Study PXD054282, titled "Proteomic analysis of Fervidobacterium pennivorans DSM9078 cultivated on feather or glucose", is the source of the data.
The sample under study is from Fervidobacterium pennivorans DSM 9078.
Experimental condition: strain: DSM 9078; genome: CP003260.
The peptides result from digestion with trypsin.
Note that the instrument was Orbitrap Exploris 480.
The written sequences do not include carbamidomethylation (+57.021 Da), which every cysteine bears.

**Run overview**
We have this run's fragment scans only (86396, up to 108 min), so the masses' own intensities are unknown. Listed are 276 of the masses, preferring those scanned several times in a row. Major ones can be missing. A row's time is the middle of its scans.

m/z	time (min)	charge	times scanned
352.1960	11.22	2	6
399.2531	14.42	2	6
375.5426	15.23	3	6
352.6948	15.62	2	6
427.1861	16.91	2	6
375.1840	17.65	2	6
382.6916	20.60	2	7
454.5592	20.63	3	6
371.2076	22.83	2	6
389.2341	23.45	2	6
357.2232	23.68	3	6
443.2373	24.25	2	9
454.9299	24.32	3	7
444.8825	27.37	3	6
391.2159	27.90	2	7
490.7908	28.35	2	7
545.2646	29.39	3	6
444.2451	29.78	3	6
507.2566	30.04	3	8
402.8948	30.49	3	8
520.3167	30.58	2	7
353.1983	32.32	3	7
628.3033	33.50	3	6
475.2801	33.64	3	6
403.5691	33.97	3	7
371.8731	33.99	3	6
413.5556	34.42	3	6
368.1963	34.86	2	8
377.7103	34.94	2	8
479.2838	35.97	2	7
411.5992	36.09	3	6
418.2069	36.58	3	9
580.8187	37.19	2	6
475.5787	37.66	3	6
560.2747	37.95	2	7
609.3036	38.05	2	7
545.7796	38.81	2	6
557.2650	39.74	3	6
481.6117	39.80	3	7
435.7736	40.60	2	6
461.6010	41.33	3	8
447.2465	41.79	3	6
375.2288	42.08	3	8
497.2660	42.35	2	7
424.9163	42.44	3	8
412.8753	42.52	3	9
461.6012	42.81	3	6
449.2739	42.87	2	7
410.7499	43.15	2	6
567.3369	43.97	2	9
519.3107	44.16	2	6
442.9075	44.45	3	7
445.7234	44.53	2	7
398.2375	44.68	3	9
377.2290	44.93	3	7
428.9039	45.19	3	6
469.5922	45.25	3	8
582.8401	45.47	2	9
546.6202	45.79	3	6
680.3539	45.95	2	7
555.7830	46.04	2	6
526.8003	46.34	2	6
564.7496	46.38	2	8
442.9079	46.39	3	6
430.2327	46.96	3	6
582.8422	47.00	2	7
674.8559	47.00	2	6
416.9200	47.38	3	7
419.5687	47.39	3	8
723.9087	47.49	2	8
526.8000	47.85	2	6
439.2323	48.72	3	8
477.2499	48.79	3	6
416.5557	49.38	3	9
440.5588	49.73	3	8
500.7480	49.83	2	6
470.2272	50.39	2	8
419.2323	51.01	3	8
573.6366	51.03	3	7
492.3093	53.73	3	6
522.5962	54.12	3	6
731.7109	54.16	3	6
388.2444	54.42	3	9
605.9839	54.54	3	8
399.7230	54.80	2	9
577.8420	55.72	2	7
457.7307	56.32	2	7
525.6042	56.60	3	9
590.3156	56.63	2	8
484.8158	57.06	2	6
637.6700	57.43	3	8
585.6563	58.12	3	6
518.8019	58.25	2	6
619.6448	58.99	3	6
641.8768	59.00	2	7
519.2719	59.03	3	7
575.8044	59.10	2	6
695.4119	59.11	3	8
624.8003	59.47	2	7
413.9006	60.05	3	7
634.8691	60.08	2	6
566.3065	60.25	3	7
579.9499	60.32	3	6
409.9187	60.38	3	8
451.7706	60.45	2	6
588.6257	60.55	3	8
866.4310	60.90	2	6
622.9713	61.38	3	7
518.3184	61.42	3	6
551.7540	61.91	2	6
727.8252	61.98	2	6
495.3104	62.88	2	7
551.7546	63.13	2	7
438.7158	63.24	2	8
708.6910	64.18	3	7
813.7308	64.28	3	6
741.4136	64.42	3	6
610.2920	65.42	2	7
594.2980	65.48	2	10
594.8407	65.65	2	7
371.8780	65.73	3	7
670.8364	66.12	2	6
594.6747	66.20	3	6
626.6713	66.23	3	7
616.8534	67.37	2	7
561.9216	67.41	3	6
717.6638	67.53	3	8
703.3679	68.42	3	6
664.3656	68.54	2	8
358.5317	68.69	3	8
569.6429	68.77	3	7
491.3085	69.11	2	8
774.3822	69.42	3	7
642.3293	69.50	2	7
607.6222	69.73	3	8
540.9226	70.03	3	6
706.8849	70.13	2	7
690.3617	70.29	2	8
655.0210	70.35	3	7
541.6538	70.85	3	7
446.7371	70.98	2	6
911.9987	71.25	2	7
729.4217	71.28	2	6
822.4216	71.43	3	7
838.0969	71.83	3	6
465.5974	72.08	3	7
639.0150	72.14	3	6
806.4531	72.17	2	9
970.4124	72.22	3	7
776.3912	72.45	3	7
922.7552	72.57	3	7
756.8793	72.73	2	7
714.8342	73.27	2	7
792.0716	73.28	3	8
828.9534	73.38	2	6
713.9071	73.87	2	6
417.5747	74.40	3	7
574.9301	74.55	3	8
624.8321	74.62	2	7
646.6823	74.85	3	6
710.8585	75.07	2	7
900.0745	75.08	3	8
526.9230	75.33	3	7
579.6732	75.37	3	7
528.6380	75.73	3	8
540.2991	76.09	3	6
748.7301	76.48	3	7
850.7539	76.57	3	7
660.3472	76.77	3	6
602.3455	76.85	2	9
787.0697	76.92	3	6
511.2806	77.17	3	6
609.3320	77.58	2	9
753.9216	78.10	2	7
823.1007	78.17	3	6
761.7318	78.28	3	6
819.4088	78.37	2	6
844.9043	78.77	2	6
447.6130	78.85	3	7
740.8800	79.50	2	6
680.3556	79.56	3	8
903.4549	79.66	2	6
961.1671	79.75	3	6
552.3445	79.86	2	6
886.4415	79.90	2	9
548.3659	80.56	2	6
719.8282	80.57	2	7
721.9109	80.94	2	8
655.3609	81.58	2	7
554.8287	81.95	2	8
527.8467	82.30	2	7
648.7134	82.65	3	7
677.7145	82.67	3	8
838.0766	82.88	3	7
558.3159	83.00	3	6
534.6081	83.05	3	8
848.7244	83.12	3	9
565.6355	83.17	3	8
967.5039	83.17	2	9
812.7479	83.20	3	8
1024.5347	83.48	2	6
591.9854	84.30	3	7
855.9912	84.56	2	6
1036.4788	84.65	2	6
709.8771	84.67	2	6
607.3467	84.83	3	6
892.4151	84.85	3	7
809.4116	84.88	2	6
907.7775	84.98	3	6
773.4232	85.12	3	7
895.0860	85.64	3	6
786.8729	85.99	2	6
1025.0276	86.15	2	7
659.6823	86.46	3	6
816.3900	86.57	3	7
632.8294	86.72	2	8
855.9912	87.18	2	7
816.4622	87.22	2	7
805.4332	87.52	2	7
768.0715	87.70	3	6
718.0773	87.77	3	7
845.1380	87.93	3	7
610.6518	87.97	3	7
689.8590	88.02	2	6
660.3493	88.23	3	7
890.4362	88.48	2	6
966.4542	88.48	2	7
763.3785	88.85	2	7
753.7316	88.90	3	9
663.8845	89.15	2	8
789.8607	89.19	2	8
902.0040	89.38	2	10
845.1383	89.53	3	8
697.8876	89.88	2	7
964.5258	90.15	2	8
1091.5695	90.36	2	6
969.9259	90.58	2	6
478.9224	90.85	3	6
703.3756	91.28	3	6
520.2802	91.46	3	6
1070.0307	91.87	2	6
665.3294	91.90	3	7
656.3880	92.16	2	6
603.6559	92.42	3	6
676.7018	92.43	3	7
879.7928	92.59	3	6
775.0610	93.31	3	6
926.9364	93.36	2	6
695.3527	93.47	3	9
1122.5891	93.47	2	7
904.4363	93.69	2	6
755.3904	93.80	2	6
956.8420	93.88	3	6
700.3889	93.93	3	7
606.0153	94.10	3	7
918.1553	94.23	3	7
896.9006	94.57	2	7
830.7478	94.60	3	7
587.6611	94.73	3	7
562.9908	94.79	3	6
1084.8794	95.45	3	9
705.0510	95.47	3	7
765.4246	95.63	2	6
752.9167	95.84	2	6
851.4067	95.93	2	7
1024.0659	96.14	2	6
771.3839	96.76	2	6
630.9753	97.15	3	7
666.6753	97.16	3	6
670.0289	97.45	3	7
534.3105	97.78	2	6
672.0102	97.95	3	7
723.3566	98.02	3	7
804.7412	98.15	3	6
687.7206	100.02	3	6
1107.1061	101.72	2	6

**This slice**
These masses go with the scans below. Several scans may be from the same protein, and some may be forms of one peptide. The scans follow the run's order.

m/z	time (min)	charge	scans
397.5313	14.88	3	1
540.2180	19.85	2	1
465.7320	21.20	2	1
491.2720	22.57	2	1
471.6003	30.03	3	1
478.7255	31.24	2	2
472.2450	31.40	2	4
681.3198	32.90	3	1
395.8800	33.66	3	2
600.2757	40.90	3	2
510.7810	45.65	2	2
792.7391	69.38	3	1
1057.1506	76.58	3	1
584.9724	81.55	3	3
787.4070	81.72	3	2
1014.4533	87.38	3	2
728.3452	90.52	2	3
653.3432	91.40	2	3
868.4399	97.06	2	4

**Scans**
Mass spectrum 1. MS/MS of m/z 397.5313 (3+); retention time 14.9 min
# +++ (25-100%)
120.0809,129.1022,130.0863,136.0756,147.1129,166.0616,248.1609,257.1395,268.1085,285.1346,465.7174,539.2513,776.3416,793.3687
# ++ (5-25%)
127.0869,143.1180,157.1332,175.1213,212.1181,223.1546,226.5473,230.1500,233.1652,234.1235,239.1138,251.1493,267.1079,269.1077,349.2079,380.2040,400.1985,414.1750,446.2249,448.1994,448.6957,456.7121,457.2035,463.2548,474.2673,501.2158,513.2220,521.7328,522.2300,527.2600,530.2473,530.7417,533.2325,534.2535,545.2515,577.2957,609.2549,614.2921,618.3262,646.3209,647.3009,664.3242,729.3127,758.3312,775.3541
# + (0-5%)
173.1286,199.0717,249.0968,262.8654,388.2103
Fragment matches: Imm-F 120.08, y1-18 129.10, y1-17 130.09, y1 147.11, y2-18 230.15, a2 233.17, int HE-28 239.11, y2 248.16, int HE-18 249.10, int FH-28 257.14, int HE 267.11, int FH 285.13, y3 349.21, b3-18 380.20, int FHE 414.18, y4-17 446.22, y8-18^2 456.71, y8-17^2 457.20, y4 463.25, y8^2 465.72, b4 527.26, y9-18^2 530.25, y9-17^2 530.74, y9^2 539.25, y5 577.30, b5 614.29, y6-18 646.32, y6-17 647.30, y6 664.32, y7-18 775.35, y7-17 776.34, y7 793.37
ID: IFHESNNTTK
Chance of being right: 99%

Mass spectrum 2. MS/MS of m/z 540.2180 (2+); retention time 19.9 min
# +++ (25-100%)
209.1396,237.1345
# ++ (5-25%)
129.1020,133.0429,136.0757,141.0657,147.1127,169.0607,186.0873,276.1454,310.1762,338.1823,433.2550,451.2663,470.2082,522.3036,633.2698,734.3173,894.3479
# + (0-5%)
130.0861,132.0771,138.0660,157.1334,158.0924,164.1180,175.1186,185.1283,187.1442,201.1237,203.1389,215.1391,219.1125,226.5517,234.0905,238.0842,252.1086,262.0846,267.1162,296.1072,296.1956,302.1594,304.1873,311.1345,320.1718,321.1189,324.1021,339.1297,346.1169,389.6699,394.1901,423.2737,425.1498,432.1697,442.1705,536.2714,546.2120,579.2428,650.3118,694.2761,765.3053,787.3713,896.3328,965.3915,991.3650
Fragment matches: y1-18 129.10, y1-17 130.09, Imm-C(cam) 133.04, Imm-Y 136.08, y1 147.11, a2 158.09, b2-17 169.06, b2 186.09, y2 310.18, b3 346.12, int CTY 425.15, y3 470.21, y4 633.27, y5 734.32, y6 894.35, y7-17 991.37
ID: ANCTYCYK
Chance of being right: 99%

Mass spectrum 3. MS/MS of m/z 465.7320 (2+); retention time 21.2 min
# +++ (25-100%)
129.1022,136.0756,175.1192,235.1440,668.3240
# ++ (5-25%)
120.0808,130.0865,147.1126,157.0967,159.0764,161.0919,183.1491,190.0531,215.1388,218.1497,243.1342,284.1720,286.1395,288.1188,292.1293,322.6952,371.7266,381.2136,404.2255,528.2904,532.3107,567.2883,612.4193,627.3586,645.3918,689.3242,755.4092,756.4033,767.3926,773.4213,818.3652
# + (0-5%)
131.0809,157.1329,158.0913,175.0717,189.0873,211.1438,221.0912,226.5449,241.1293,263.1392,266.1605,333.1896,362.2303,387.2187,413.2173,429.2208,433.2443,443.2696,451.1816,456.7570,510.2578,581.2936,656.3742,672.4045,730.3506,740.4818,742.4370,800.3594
Fragment matches: y1-18 129.10, y1-17 130.09, Imm-Y 136.08, y1 147.11, y2 218.15, a2 235.14, b2 263.14, int SAE 288.12, y3 381.21, int SAEY 451.18, y4 510.26, y5 581.29, y6 668.32, y7 767.39
ID: YVSAEYAK
Chance of being right: 99%

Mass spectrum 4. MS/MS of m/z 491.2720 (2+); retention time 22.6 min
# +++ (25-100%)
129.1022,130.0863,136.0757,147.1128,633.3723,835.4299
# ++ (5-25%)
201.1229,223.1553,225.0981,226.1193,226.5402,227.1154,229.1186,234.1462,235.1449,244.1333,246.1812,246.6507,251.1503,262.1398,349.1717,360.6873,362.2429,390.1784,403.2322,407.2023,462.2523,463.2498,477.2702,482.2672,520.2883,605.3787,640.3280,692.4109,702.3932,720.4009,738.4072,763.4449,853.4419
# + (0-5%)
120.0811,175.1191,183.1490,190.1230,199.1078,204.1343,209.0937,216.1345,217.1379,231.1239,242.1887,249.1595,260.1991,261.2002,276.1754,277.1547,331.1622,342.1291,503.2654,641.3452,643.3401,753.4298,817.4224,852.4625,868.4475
Fragment matches: y1-18 129.10, y1-17 130.09, Imm-Y 136.08, y1 147.11, int LS 201.12, b2-17 227.12, int YI-28 249.16, y2 262.14, int YI 277.15, y3-18 331.16, y3 349.17, b3-17 390.18, b3 407.20, y4 462.25, int YILS 477.27, precursor-18^2 482.27, b4-17 503.27, b4 520.29, a5 605.38, b5 633.37, a6 692.41, b6-18 702.39, b6 720.40, y6 738.41, b7-18 817.42, b7 835.43
ID: SRYILSDK
Chance of being right: 99%

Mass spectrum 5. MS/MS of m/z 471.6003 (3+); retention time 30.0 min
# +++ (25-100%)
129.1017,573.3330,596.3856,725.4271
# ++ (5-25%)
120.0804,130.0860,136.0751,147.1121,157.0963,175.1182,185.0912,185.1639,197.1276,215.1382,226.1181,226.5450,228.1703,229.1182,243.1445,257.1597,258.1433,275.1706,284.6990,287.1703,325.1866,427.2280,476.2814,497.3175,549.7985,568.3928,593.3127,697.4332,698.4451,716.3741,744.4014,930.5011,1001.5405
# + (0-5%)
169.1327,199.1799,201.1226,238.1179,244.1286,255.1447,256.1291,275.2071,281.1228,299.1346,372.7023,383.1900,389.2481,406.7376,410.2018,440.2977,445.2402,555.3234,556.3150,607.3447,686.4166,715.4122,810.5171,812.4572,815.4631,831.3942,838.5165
Fragment matches: Imm-F 120.08, y1-18 129.10, y1-17 130.09, y1 147.11, b2 228.17, y6^2 372.70, y10^2 549.80, y11^2 593.31, y5 607.34, y6 744.40, y8 930.50, y9 1001.54
ID: VKSPASVHAEFLK
Chance of being right: 90%
Likely also present: ARIVGVEIPSNKK (3+), giving y2 275.21, y3 389.25, b4 440.30, y4 476.28, b5 497.32, y5 573.33, b6 596.39, y6 686.42, b7 725.43, y7 815.46, b8 838.52

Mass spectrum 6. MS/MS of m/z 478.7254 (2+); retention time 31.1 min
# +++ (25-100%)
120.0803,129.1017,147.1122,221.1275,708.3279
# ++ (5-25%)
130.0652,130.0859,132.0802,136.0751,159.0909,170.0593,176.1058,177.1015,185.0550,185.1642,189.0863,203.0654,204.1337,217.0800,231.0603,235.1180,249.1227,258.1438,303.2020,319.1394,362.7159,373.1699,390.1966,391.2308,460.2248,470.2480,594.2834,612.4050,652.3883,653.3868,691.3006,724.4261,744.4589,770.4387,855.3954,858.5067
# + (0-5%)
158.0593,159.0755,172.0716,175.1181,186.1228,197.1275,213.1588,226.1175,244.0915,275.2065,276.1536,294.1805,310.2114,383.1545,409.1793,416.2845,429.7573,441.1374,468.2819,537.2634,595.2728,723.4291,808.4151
Fragment matches: Imm-F 120.08, y1-18 129.10, y1-17 130.09, y1 147.11, int NG 172.07, a2 221.13, int NE 244.09, b2 249.12, y2-18 258.14, y2 276.15, int FNG 319.14, y3-17 373.17, y3 390.20, y4 537.26, y5 594.28, y6-17 691.30, y6 708.33, y7 855.40
ID: TFNGFNEK
Chance of being right: 99%

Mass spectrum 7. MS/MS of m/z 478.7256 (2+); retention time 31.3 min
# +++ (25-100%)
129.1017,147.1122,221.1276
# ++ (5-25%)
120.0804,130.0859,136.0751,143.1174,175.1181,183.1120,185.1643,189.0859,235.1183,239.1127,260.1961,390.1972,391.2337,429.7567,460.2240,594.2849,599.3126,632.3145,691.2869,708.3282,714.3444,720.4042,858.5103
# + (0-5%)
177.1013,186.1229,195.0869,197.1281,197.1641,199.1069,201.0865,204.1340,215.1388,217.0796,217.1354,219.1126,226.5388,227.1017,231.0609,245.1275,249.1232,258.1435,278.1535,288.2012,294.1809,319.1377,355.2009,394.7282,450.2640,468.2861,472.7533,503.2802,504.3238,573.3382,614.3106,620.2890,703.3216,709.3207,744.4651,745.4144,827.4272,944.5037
The same precursor as scan 6 and at about the same time. The peaks in common include scan 6's b2, y1, y3, y5 and y6.
Fragment matches: Imm-F 120.08, y1-18 129.10, y1-17 130.09, y1 147.11, a2 221.13, b2 249.12, y2-18 258.14, int FNG 319.14, y3 390.20, y5 594.28, y6 708.33
ID: TFNGFNEK
Chance of being right: 98%

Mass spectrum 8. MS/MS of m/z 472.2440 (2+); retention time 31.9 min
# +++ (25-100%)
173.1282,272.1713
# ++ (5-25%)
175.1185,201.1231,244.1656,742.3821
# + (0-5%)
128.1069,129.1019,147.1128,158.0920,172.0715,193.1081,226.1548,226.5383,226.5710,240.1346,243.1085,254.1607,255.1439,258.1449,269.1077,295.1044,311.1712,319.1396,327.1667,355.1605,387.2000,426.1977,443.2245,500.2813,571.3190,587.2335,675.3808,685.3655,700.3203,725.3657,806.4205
Fragment matches: y1-18 129.10, y1 147.11, y2-18 226.15, y2 244.17, b2 269.11, b5 587.23, y6 675.38, b6 700.32, y7 806.42
ID: HMFGNLPK
Chance of being right: 90%
Likely also present: SLGNAIDPR (2+), giving y1 175.12, b2 201.12, b3 258.14, y2 272.17, y3 387.20, b5 443.22, y4 500.28, y5 571.32, y6 685.37, y7 742.38

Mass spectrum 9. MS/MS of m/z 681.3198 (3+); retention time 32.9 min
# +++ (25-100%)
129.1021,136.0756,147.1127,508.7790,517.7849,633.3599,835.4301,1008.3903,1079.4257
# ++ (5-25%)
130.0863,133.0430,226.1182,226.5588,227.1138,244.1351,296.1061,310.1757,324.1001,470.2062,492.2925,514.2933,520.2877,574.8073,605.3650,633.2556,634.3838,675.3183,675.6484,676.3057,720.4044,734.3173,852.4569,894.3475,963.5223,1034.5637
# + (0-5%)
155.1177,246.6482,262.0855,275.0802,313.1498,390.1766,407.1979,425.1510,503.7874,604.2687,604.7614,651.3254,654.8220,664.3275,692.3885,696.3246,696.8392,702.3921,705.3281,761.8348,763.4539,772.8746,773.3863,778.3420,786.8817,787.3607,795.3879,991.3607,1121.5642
Relative to scan 2, this peptide measures about 962.52 Da heavier. The peaks in common include scan 2's y1, y2, y3, y5 and y6.
Fragment matches: y1-18 129.10, y1-17 130.09, Imm-C(cam) 133.04, Imm-Y 136.08, y1 147.11, b2-17 227.11, int CT 262.09, int NC 275.08, int YC-28 296.11, y2 310.18, int YC 324.10, b3-17 390.18, int CTY 425.15, y3 470.21, a4 492.29, b9-18^2 508.78, b9^2 517.78, b4 520.29, b10^2 574.81, y9^2 604.27, b11^2 654.82, precursor-18^3 675.32, precursor-17^3 675.65, b6-18 702.39, b6 720.40, y5 734.32, y12^2 761.83, b13^2 786.88, b7 835.43, y6 894.35, b8 963.52, y7-17 991.36, y7 1008.39, b9 1034.56, y8 1079.43
ID: SRYILSDKANCTYCYK
Chance of being right: 99%

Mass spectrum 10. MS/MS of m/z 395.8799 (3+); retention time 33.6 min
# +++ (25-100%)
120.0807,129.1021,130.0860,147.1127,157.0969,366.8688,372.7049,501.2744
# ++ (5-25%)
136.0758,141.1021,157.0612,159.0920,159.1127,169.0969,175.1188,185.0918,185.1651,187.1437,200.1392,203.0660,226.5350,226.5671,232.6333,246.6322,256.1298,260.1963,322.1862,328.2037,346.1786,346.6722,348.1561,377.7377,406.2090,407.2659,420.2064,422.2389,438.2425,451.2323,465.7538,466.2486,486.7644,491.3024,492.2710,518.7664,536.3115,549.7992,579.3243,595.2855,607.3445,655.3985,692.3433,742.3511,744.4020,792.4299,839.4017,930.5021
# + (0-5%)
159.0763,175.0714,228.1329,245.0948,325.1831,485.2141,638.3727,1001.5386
Against scan 5, the neutral mass is about 227.16 Da lighter. Shared peaks include that scan's y1, y5, y6, y6^2, y8, y9 and y10^2.
Fragment matches: Imm-F 120.08, y1-18 129.10, y1-17 130.09, int PA-28 141.10, y1 147.11, a2 157.10, int AS 159.08, int PA 169.10, b2 185.09, a3 228.13, b3 256.13, y2 260.20, int AEF 348.16, y10^3 366.87, y6^2 372.70, y3 407.27, y7^2 422.24, y8^2 465.75, int HAEF 485.21, y9-18^2 492.27, y9^2 501.27, y4 536.31, y10^2 549.80, y5 607.34, y6 744.40, y8 930.50, y9 1001.54
ID: SPASVHAEFLK
Chance of being right: 99%

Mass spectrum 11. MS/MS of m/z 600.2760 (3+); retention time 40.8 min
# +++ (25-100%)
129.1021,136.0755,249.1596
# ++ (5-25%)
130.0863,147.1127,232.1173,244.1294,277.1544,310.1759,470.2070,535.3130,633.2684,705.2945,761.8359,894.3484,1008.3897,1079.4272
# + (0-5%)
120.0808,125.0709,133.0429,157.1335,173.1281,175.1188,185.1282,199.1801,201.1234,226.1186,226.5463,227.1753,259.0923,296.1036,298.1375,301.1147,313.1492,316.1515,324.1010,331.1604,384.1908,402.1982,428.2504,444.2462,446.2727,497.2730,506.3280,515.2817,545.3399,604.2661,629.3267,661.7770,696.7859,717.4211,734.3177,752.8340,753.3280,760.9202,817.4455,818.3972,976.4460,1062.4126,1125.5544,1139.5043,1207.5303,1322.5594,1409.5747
Against scan 9, the neutral mass is about 243.13 Da lighter. The peaks in common include scan 9's y2, y3, y5, y6, y7, y8, y9^2 and y12^2. Shifted by that mass: scan 9's b4 to 277.15 (b2 here).
Fragment matches: y1-18 129.10, y1-17 130.09, Imm-C(cam) 133.04, Imm-Y 136.08, y1 147.11, int LS-28 173.13, int IL-28 199.18, int LS 201.12, int IL 227.18, int DK 244.13, a2 249.16, b2 277.15, int YC-28 296.10, int LSD-18 298.14, y2 310.18, int SDK-18 313.15, int LSD 316.15, int YC 324.10, int SDK 331.16, int SDKA 402.20, int LSDK 444.25, y3 470.21, y9^2 604.27, y4 633.27, y10^2 661.78, y11-17^2 696.79, y11^2 705.29, y5 734.32, y12-18^2 752.83, y12-17^2 753.33, y12^2 761.84, y6 894.35, y7 1008.39, y8 1079.43, y9 1207.53, y10 1322.56, y11 1409.57
ID: YILSDKANCTYCYK
Chance of being right: 99%

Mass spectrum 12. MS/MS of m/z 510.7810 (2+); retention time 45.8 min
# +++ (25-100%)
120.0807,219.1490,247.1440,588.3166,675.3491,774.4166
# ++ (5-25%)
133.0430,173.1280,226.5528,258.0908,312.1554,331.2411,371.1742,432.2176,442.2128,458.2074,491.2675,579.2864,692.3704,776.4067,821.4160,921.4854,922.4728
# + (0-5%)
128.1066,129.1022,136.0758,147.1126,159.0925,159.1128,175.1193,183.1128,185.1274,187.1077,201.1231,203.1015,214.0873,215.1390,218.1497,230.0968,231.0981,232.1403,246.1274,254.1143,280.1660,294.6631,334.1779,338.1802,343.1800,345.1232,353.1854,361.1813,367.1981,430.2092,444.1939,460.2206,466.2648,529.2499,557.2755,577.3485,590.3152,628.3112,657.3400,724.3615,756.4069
Fragment matches: Imm-F 120.08, y1-18 129.10, Imm-C(cam) 133.04, y1 147.11, int VS-28 159.11, int IA 185.13, int VS 187.11, y2-17 201.12, y2 218.15, a2 219.15, int PC-28 230.10, b2 247.14, int PC 258.09, y5^2 294.66, int FVS 334.18, y6^2 338.18, int SPC 345.12, int PCI 371.17, int PCIA 442.21, int VSPC 444.19, int SPCI 458.21, y4 491.27, y5 588.32, y6-18 657.34, y6 675.35, y7-18 756.41, y7 774.42, y8 921.49
ID: VFVSPCIAK
Chance of being right: 99%
Likely also present: VTELFAEGR (2+), giving y1 175.12, y2 232.14, y3 361.18, y4 432.22, y5 579.29, b5 590.32, y6 692.37, y7 821.42

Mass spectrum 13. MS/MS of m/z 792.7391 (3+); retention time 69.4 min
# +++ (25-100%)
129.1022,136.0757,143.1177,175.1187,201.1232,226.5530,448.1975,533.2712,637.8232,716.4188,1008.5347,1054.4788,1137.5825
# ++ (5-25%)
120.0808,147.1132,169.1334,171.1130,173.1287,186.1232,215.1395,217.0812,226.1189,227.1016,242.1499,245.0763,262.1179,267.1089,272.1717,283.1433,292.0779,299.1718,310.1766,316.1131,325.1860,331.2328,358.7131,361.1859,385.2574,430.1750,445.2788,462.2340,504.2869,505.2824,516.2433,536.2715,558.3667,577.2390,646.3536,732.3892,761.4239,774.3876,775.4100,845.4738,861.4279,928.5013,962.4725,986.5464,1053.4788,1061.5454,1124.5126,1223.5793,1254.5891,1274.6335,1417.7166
Fragment matches: Imm-Y 136.08, a2 143.12, b2 171.11, y1 175.12, b3 242.15, b4-18 325.19, y6^2 358.71, y3 385.26, y4-17 505.28, y6 716.42, y8 928.50, y12 1417.72
ID: GIATLLENM(ox)PQTYPDPPHPIR
Chance of being right: 90%
Likely also present: FYHEYILDITDR (2+), giving b3 448.20, b4 577.24, y6 732.39, y7 845.47, y8 1008.53, y9 1137.58, y10 1274.63

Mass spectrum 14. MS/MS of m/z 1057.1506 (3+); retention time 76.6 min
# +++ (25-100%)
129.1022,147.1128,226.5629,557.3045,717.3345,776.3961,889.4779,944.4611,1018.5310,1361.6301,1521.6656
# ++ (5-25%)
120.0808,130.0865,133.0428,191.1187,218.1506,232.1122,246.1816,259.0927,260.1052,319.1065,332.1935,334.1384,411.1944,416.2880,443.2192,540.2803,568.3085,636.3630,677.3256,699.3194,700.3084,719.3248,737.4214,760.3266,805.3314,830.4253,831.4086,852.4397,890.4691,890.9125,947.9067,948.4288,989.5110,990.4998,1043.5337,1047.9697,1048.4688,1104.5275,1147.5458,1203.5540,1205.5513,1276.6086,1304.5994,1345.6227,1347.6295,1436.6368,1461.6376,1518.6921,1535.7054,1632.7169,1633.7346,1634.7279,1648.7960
Fragment matches: b2-18^2 120.08, y1-18 129.10, y1-17 130.09, Imm-C(cam) 133.04, y1 147.11, y2 218.15, int CV-28 232.11, int EE 259.09, int CV 260.11, int CGT 319.11, y3 332.19, b4 443.22, y5-17 540.28, y5 557.30, b6 677.33, y6-17 700.31, y6 717.33, b7 776.40, y7 830.43, b8 889.48, y8 944.46, b9 1018.53, y9 1043.53, b10 1147.55, y10 1203.55, b11 1276.61, y11 1304.60, y12 1361.63, b12 1436.64, b13-17 1518.69, y13 1521.67, b13 1535.71, y14 1634.73, b14 1648.80
ID: KQGESFVIEEECVLCGTCVNICPQNAK
Chance of being right: 99%

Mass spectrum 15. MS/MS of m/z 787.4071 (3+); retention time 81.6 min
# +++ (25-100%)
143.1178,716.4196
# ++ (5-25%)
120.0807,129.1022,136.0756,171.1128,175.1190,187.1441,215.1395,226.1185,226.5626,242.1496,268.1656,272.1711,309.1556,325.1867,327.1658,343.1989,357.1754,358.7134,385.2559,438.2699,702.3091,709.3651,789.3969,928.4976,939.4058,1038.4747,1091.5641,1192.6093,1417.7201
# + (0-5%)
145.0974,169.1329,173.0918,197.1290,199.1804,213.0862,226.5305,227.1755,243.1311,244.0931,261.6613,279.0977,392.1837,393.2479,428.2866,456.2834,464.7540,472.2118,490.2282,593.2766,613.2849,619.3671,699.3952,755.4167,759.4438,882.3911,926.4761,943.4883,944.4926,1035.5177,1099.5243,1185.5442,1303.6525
Against scan 13, the neutral mass is about 16.00 Da lighter. Shared peaks include scan 13's b2, b3, y1, y3, y6, y6^2, y8 and y12.
Fragment matches: Imm-Y 136.08, a2 143.12, int AT-28 145.10, b2 171.11, int AT 173.09, y1 175.12, int TL-28 187.14, int TL-18 197.13, int LL-28 199.18, int PD 213.09, int TL 215.14, int PQ 226.12, int LL 227.18, b3 242.15, int EN 244.09, y4^2 261.66, int PQT-18 309.16, b4-18 325.19, int PQT 327.17, b4 343.20, int LEN 357.18, y6^2 358.71, y3 385.26, a5 428.29, b5-18 438.27, b5 456.28, y8^2 464.75, int PQTY 490.23, y5 619.37, y6-17 699.40, int PQTYPD 702.31, y12^2 709.37, y6 716.42, y8 928.50, b9 943.49, b9 M+1 944.49, y9 1091.56, y10 1192.61, y11-17 1303.65, y12 1417.72
ID: GIATLLENMPQTYPDPPHPIR
Chance of being right: 99%

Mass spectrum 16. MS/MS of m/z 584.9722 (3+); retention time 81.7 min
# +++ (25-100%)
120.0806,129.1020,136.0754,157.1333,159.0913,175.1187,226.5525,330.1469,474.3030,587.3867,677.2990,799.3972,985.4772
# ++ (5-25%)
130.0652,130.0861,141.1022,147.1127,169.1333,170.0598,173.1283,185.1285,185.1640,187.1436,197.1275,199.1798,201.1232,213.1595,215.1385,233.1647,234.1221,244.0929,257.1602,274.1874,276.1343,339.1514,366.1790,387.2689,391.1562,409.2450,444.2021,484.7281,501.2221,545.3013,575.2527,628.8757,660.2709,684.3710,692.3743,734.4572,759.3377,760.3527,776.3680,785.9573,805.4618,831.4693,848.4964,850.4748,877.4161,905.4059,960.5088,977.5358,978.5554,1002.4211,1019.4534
Fragment matches: Imm-F 120.08, Imm-Y 136.08, int LS-28 173.13, y1 175.12, int LV-28 185.16, int LS 201.12, int LV 213.16, int EN 244.09, y2-17 257.16, y2 274.19, b5-18^2 330.15, b5^2 339.15, y3 387.27, b7-18^2 444.20, y4 474.30, b8-18^2 501.22, b9-17^2 575.25, y5 587.39, b5-17 660.27, b5 677.30, y6 734.46, b6-17 759.34, b6 776.37, y7-17 831.47, y7 848.50, a7 877.42, b7 905.41, y8-17 960.51, y8 977.54, b8-17 1002.42, b8 1019.45
ID: QYRNDVENFLSLVR
Chance of being right: 99%

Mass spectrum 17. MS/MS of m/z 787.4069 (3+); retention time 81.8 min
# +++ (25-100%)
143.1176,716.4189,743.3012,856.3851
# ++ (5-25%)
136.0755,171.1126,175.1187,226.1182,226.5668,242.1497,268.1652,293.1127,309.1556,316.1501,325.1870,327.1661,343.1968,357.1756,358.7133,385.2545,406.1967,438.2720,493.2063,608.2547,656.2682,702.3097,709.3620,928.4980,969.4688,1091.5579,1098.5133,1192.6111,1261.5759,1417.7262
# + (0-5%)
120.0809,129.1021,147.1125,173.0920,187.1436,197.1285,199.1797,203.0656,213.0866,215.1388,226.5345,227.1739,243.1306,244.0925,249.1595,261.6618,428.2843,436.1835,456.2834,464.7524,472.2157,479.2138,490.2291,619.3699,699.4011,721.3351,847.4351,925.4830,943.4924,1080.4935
The same precursor as scan 15 and at about the same time. Recurring here: that scan's y6, y6^2, y8, y8^2, y9, y10, y12 and y12^2.
Fragment matches: Imm-Y 136.08, a2 143.12, b2 171.11, int AT 173.09, y1 175.12, int TL-28 187.14, int TL-18 197.13, int LL-28 199.18, int PD 213.09, int TL 215.14, int PQ 226.12, int LL 227.17, b3 242.15, int EN 244.09, y4^2 261.66, int PQT-18 309.16, b4-18 325.19, int PQT 327.17, b4 343.20, int LEN 357.18, y6^2 358.71, y3 385.25, a5 428.28, b5-18 438.27, b5 456.28, y8^2 464.75, int PQTY 490.23, y5 619.37, int PQTYPD 702.31, y12^2 709.36, y6 716.42, b9-18 925.48, y8 928.50, b9 943.49, y9 1091.56, y10 1192.61, y12 1417.73
ID: GIATLLENMPQTYPDPPHPIR
Chance of being right: 99%

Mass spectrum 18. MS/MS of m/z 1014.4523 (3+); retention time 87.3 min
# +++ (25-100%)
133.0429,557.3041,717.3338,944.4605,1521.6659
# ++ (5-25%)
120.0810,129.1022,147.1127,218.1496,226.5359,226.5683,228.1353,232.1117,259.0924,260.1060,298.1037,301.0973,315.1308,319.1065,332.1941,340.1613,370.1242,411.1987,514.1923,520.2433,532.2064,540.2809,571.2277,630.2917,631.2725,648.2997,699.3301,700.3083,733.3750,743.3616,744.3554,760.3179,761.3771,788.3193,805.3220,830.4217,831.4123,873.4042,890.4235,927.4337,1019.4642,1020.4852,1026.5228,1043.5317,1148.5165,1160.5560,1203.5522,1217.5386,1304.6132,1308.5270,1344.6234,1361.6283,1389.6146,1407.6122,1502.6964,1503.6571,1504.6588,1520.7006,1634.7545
Compared with scan 14, the neutral mass is about 128.09 Da lighter. Shared peaks include that scan's y7, y8, y9, y10, y11, y12, y13 and y14. Shifted by that mass: that scan's b4 to 315.13 (b3 here), b7 to 648.30 (b6 here), b8 to 761.38 (b7 here), b9 to 890.42 (b8 here), b10 to 1019.46 (b9 here).
Fragment matches: Imm-F 120.08, y1-18 129.10, Imm-C(cam) 133.04, y1 147.11, y2 218.15, int NI 228.14, int CV-28 232.11, int EE 259.09, int CV 260.11, b3-17 298.10, int CGT-18 301.10, b3 315.13, int CGT 319.11, y3 332.19, int PQN 340.16, int PQNA 411.20, b5-17 532.21, y5-17 540.28, y5 557.30, b6-18 630.29, b6-17 631.27, b6 648.30, y6-17 700.31, y6 717.33, b7-18 743.36, b7-17 744.36, b7 761.38, y7 830.42, b8-17 873.40, b8 890.42, y8-17 927.43, y8 944.46, b9 1019.46, y9 1043.53, b10 1148.52, y10 1203.55, y11 1304.61, b11 1308.53, y12-17 1344.62, y12 1361.63, b12-18 1389.61, b12 1407.61, b13-18 1502.70, b13-17 1503.66, y13-17 1504.66, b13 1520.70, y13 1521.67, y14 1634.75
ID: QGESFVIEEECVLCGTCVNICPQNAK
Chance of being right: 99%

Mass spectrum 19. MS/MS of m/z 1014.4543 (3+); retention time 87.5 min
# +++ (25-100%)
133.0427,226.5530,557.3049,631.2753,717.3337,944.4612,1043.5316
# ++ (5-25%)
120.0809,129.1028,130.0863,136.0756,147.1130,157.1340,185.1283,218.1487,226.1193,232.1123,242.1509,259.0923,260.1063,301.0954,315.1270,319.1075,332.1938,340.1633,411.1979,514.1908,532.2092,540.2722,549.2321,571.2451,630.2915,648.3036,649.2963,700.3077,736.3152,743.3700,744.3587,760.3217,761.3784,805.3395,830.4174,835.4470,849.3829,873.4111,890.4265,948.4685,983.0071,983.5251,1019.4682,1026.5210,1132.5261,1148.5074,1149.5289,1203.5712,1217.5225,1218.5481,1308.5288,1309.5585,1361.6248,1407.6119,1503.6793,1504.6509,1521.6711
Same precursor as scan 18 and at about the same time. Recurring here: that scan's y5, y6, y7, y8, y9, y10, y12 and y13.
Fragment matches: Imm-F 120.08, y1-18 129.10, y1-17 130.09, Imm-C(cam) 133.04, y1 147.11, y2 218.15, int PQ 226.12, int CV-28 232.11, int EE 259.09, int CV 260.11, int CGT-18 301.10, b3 315.13, int CGT 319.11, y3 332.19, int PQN 340.16, int PQNA 411.20, b5-17 532.21, y5-17 540.27, b5 549.23, y5 557.30, b6-18 630.29, b6-17 631.28, b6 648.30, y6-17 700.31, y6 717.33, b7-18 743.37, b7-17 744.36, b7 761.38, y7 830.42, b8-17 873.41, b8 890.43, y8 944.46, b9 1019.47, y9-17 1026.52, y9 1043.53, b10 1148.51, y10 1203.57, b11 1308.53, y12 1361.62, b12 1407.61, b13-17 1503.68, y13-17 1504.65, y13 1521.67
ID: QGESFVIEEECVLCGTCVNICPQNAK
Chance of being right: 99%

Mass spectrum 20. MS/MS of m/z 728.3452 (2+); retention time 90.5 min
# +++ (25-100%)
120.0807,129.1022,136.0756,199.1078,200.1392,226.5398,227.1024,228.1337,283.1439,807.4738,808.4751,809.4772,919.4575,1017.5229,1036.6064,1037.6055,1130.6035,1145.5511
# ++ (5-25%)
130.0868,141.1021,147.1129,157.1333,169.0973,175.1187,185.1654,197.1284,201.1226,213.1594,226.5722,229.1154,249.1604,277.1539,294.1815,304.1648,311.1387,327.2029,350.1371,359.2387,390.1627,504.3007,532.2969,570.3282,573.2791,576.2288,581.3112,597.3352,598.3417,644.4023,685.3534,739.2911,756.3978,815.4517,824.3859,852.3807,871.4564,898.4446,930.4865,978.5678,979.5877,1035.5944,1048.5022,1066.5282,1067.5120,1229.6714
Fragment matches: Imm-F 120.08, y1-18 129.10, y1-17 130.09, Imm-Y 136.08, y1 147.11, y2-17 277.15, a2 283.14, y2 294.18, b2 311.14, int YAD 350.14, y4 570.33, y9^2 573.28, int PEYAD 576.23, y5 685.35, int PEYADY 739.29, y6 756.40, y7 919.46, y8 1048.50, y9 1145.55
ID: YFPEYADYLFK
Chance of being right: 99%
Likely also present: NLVLSDEVLDAIR (2+), giving y1 175.12, b2 228.13, b3 327.20, y3 359.24, y8 930.49, y9 1017.52, y10 1130.60, y11 1229.67

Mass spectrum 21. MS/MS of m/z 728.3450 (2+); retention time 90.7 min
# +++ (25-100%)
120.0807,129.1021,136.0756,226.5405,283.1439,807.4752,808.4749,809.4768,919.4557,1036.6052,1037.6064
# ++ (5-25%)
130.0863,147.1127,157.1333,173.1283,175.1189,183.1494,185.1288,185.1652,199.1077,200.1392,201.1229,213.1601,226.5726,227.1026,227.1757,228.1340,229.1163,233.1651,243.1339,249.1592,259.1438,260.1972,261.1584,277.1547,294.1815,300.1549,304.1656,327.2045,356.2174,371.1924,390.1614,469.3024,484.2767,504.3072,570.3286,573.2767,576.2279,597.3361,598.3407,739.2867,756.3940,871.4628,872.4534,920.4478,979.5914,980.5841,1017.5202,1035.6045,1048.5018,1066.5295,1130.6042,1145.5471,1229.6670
The same precursor as scan 20 and at about the same time. The peaks in common include that scan's y1, y2, y4, y6, y7, y8, y9 and y9^2.
Fragment matches: Imm-F 120.08, y1-18 129.10, y1-17 130.09, Imm-Y 136.08, y1 147.11, y2-17 277.15, a2 283.14, y2 294.18, y4 570.33, y9^2 573.28, int PEYAD 576.23, y6 756.39, y7 919.46, y8 1048.50, y9 1145.55
ID: YFPEYADYLFK
Chance of being right: 99%
Likely also present: NLVLSDEVLDAIR (2+), giving y1 175.12, b2 228.13, b3 327.20, y9 1017.52, y10 1130.60, y11 1229.67

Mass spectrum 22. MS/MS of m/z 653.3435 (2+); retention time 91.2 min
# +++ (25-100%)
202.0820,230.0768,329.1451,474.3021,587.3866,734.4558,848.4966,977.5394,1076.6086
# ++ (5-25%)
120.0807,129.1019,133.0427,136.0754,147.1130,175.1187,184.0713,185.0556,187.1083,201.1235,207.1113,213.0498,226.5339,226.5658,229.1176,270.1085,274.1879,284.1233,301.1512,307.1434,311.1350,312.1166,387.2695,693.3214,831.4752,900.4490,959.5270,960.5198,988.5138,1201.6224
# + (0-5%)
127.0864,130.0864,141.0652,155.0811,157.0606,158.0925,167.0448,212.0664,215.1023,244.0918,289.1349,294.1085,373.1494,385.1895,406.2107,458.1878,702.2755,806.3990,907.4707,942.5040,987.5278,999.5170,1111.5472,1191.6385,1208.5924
Compared with scan 16, the neutral mass is about 447.22 Da lighter. Shared peaks include that scan's y1, y2, y3, y4, y5, y6, y7 and y8. Moved by the same mass: that scan's b5 to 230.08 (b2 here), b6 to 329.15 (b3 here), b7 to 458.19 (b4 here).
Fragment matches: Imm-F 120.08, y1-17 158.09, y1 175.12, int DV-28 187.11, int LS 201.12, a2 202.08, b2-18 212.07, b2-17 213.05, int DV 215.10, int VE 229.12, b2 230.08, int EN 244.09, y2 274.19, a3 301.15, b3-18 311.14, b3-17 312.12, b3 329.15, y3 387.27, b4 458.19, y4 474.30, y5 587.39, b6-17 702.28, y6 734.46, y7-17 831.48, y7 848.50, y8-18 959.53, y8-17 960.52, y8 977.54, y9 1076.61, y10 1191.64
ID: NDVENFLSLVR
Chance of being right: 99%

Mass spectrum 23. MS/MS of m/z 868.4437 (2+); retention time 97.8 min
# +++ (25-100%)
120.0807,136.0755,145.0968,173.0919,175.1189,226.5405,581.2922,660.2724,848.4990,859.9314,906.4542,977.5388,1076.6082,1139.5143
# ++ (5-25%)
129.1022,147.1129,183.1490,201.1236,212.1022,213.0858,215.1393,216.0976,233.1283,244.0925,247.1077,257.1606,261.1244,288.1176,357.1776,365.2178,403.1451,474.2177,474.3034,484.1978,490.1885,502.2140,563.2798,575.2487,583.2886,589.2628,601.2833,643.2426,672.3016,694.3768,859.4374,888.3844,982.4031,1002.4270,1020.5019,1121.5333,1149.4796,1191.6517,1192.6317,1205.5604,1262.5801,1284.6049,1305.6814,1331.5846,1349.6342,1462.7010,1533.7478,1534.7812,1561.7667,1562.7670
Against scan 16, this peptide measures about 17.02 Da lighter. Shared peaks include that scan's y1, y4, y7 and y8. Shifted by that mass: that scan's b5 to 660.27, b7 to 888.38, b8 to 1002.43.
Fragment matches: Imm-F 120.08, Imm-Y 136.08, y1 175.12, int LS 201.12, int EN-28 216.10, int EN 244.09, a2 247.11, y2-17 257.16, y4 474.30, b9^2 575.25, b5-17 643.24, b5 660.27, y7 848.50, precursor-18^2 859.44, precursor-17^2 859.93, b7 888.38, y8 977.54, b8 1002.43, y9 1076.61, b10 1262.58, y11 1305.68, b12 1462.70, b13 1561.77, b13 M+1 1562.77
ID: (pyro)-QYRNDVENFLSLVR
Chance of being right: 99%

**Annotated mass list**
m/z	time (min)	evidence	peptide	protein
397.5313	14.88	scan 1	IFHESNNTTK	Iron only hydrogenase large subunit (H9UBS8)
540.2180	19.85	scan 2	ANCTYCYK	Iron only hydrogenase large subunit (H9UBS8)
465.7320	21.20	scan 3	YVSAEYAK	Iron only hydrogenase large subunit (H9UBS8)
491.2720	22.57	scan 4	SRYILSDK	Iron only hydrogenase large subunit (H9UBS8)
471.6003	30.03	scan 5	VKSPASVHAEFLK	Iron only hydrogenase large subunit (H9UBS8)
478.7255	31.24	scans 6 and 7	TFNGFNEK	Iron only hydrogenase large subunit (H9UBS8)
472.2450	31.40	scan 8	HMFGNLPK	Iron only hydrogenase large subunit (H9UBS8)
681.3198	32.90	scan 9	SRYILSDKANCTYCYK	Iron only hydrogenase large subunit (H9UBS8)
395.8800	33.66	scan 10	SPASVHAEFLK	Iron only hydrogenase large subunit (H9UBS8)
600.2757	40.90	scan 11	YILSDKANCTYCYK	Iron only hydrogenase large subunit (H9UBS8)
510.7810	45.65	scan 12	VFVSPCIAK	Iron only hydrogenase large subunit (H9UBS8)
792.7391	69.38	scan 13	GIATLLENM(ox)PQTYPDPPHPIR	Iron only hydrogenase large subunit (H9UBS8)
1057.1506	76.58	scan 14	KQGESFVIEEECVLCGTCVNICPQNAK	Iron only hydrogenase large subunit (H9UBS8)
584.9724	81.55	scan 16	QYRNDVENFLSLVR	Iron only hydrogenase large subunit (H9UBS8)
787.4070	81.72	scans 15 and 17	GIATLLENMPQTYPDPPHPIR	Iron only hydrogenase large subunit (H9UBS8)
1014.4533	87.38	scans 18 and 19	QGESFVIEEECVLCGTCVNICPQNAK	Iron only hydrogenase large subunit (H9UBS8)
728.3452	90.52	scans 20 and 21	YFPEYADYLFK	Iron only hydrogenase large subunit (H9UBS8)
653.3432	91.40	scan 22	NDVENFLSLVR	Iron only hydrogenase large subunit (H9UBS8)
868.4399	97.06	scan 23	(pyro)-QYRNDVENFLSLVR	Iron only hydrogenase large subunit (H9UBS8)

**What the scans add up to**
- Scans 1, 2, 3, 4, 5, 6, 7, 8, 9, 10, 11, 12, 13, 14, 15, 16, 17, 18, 19, 20, 21, 22 and 23: 17 peptides of Iron only hydrogenase large subunit (Ferpe_0857, H9UBS8). These scans cover residues 17-32, 45-85, 127-134, 158-198, 222-252 and 291-298 of its 574 residues.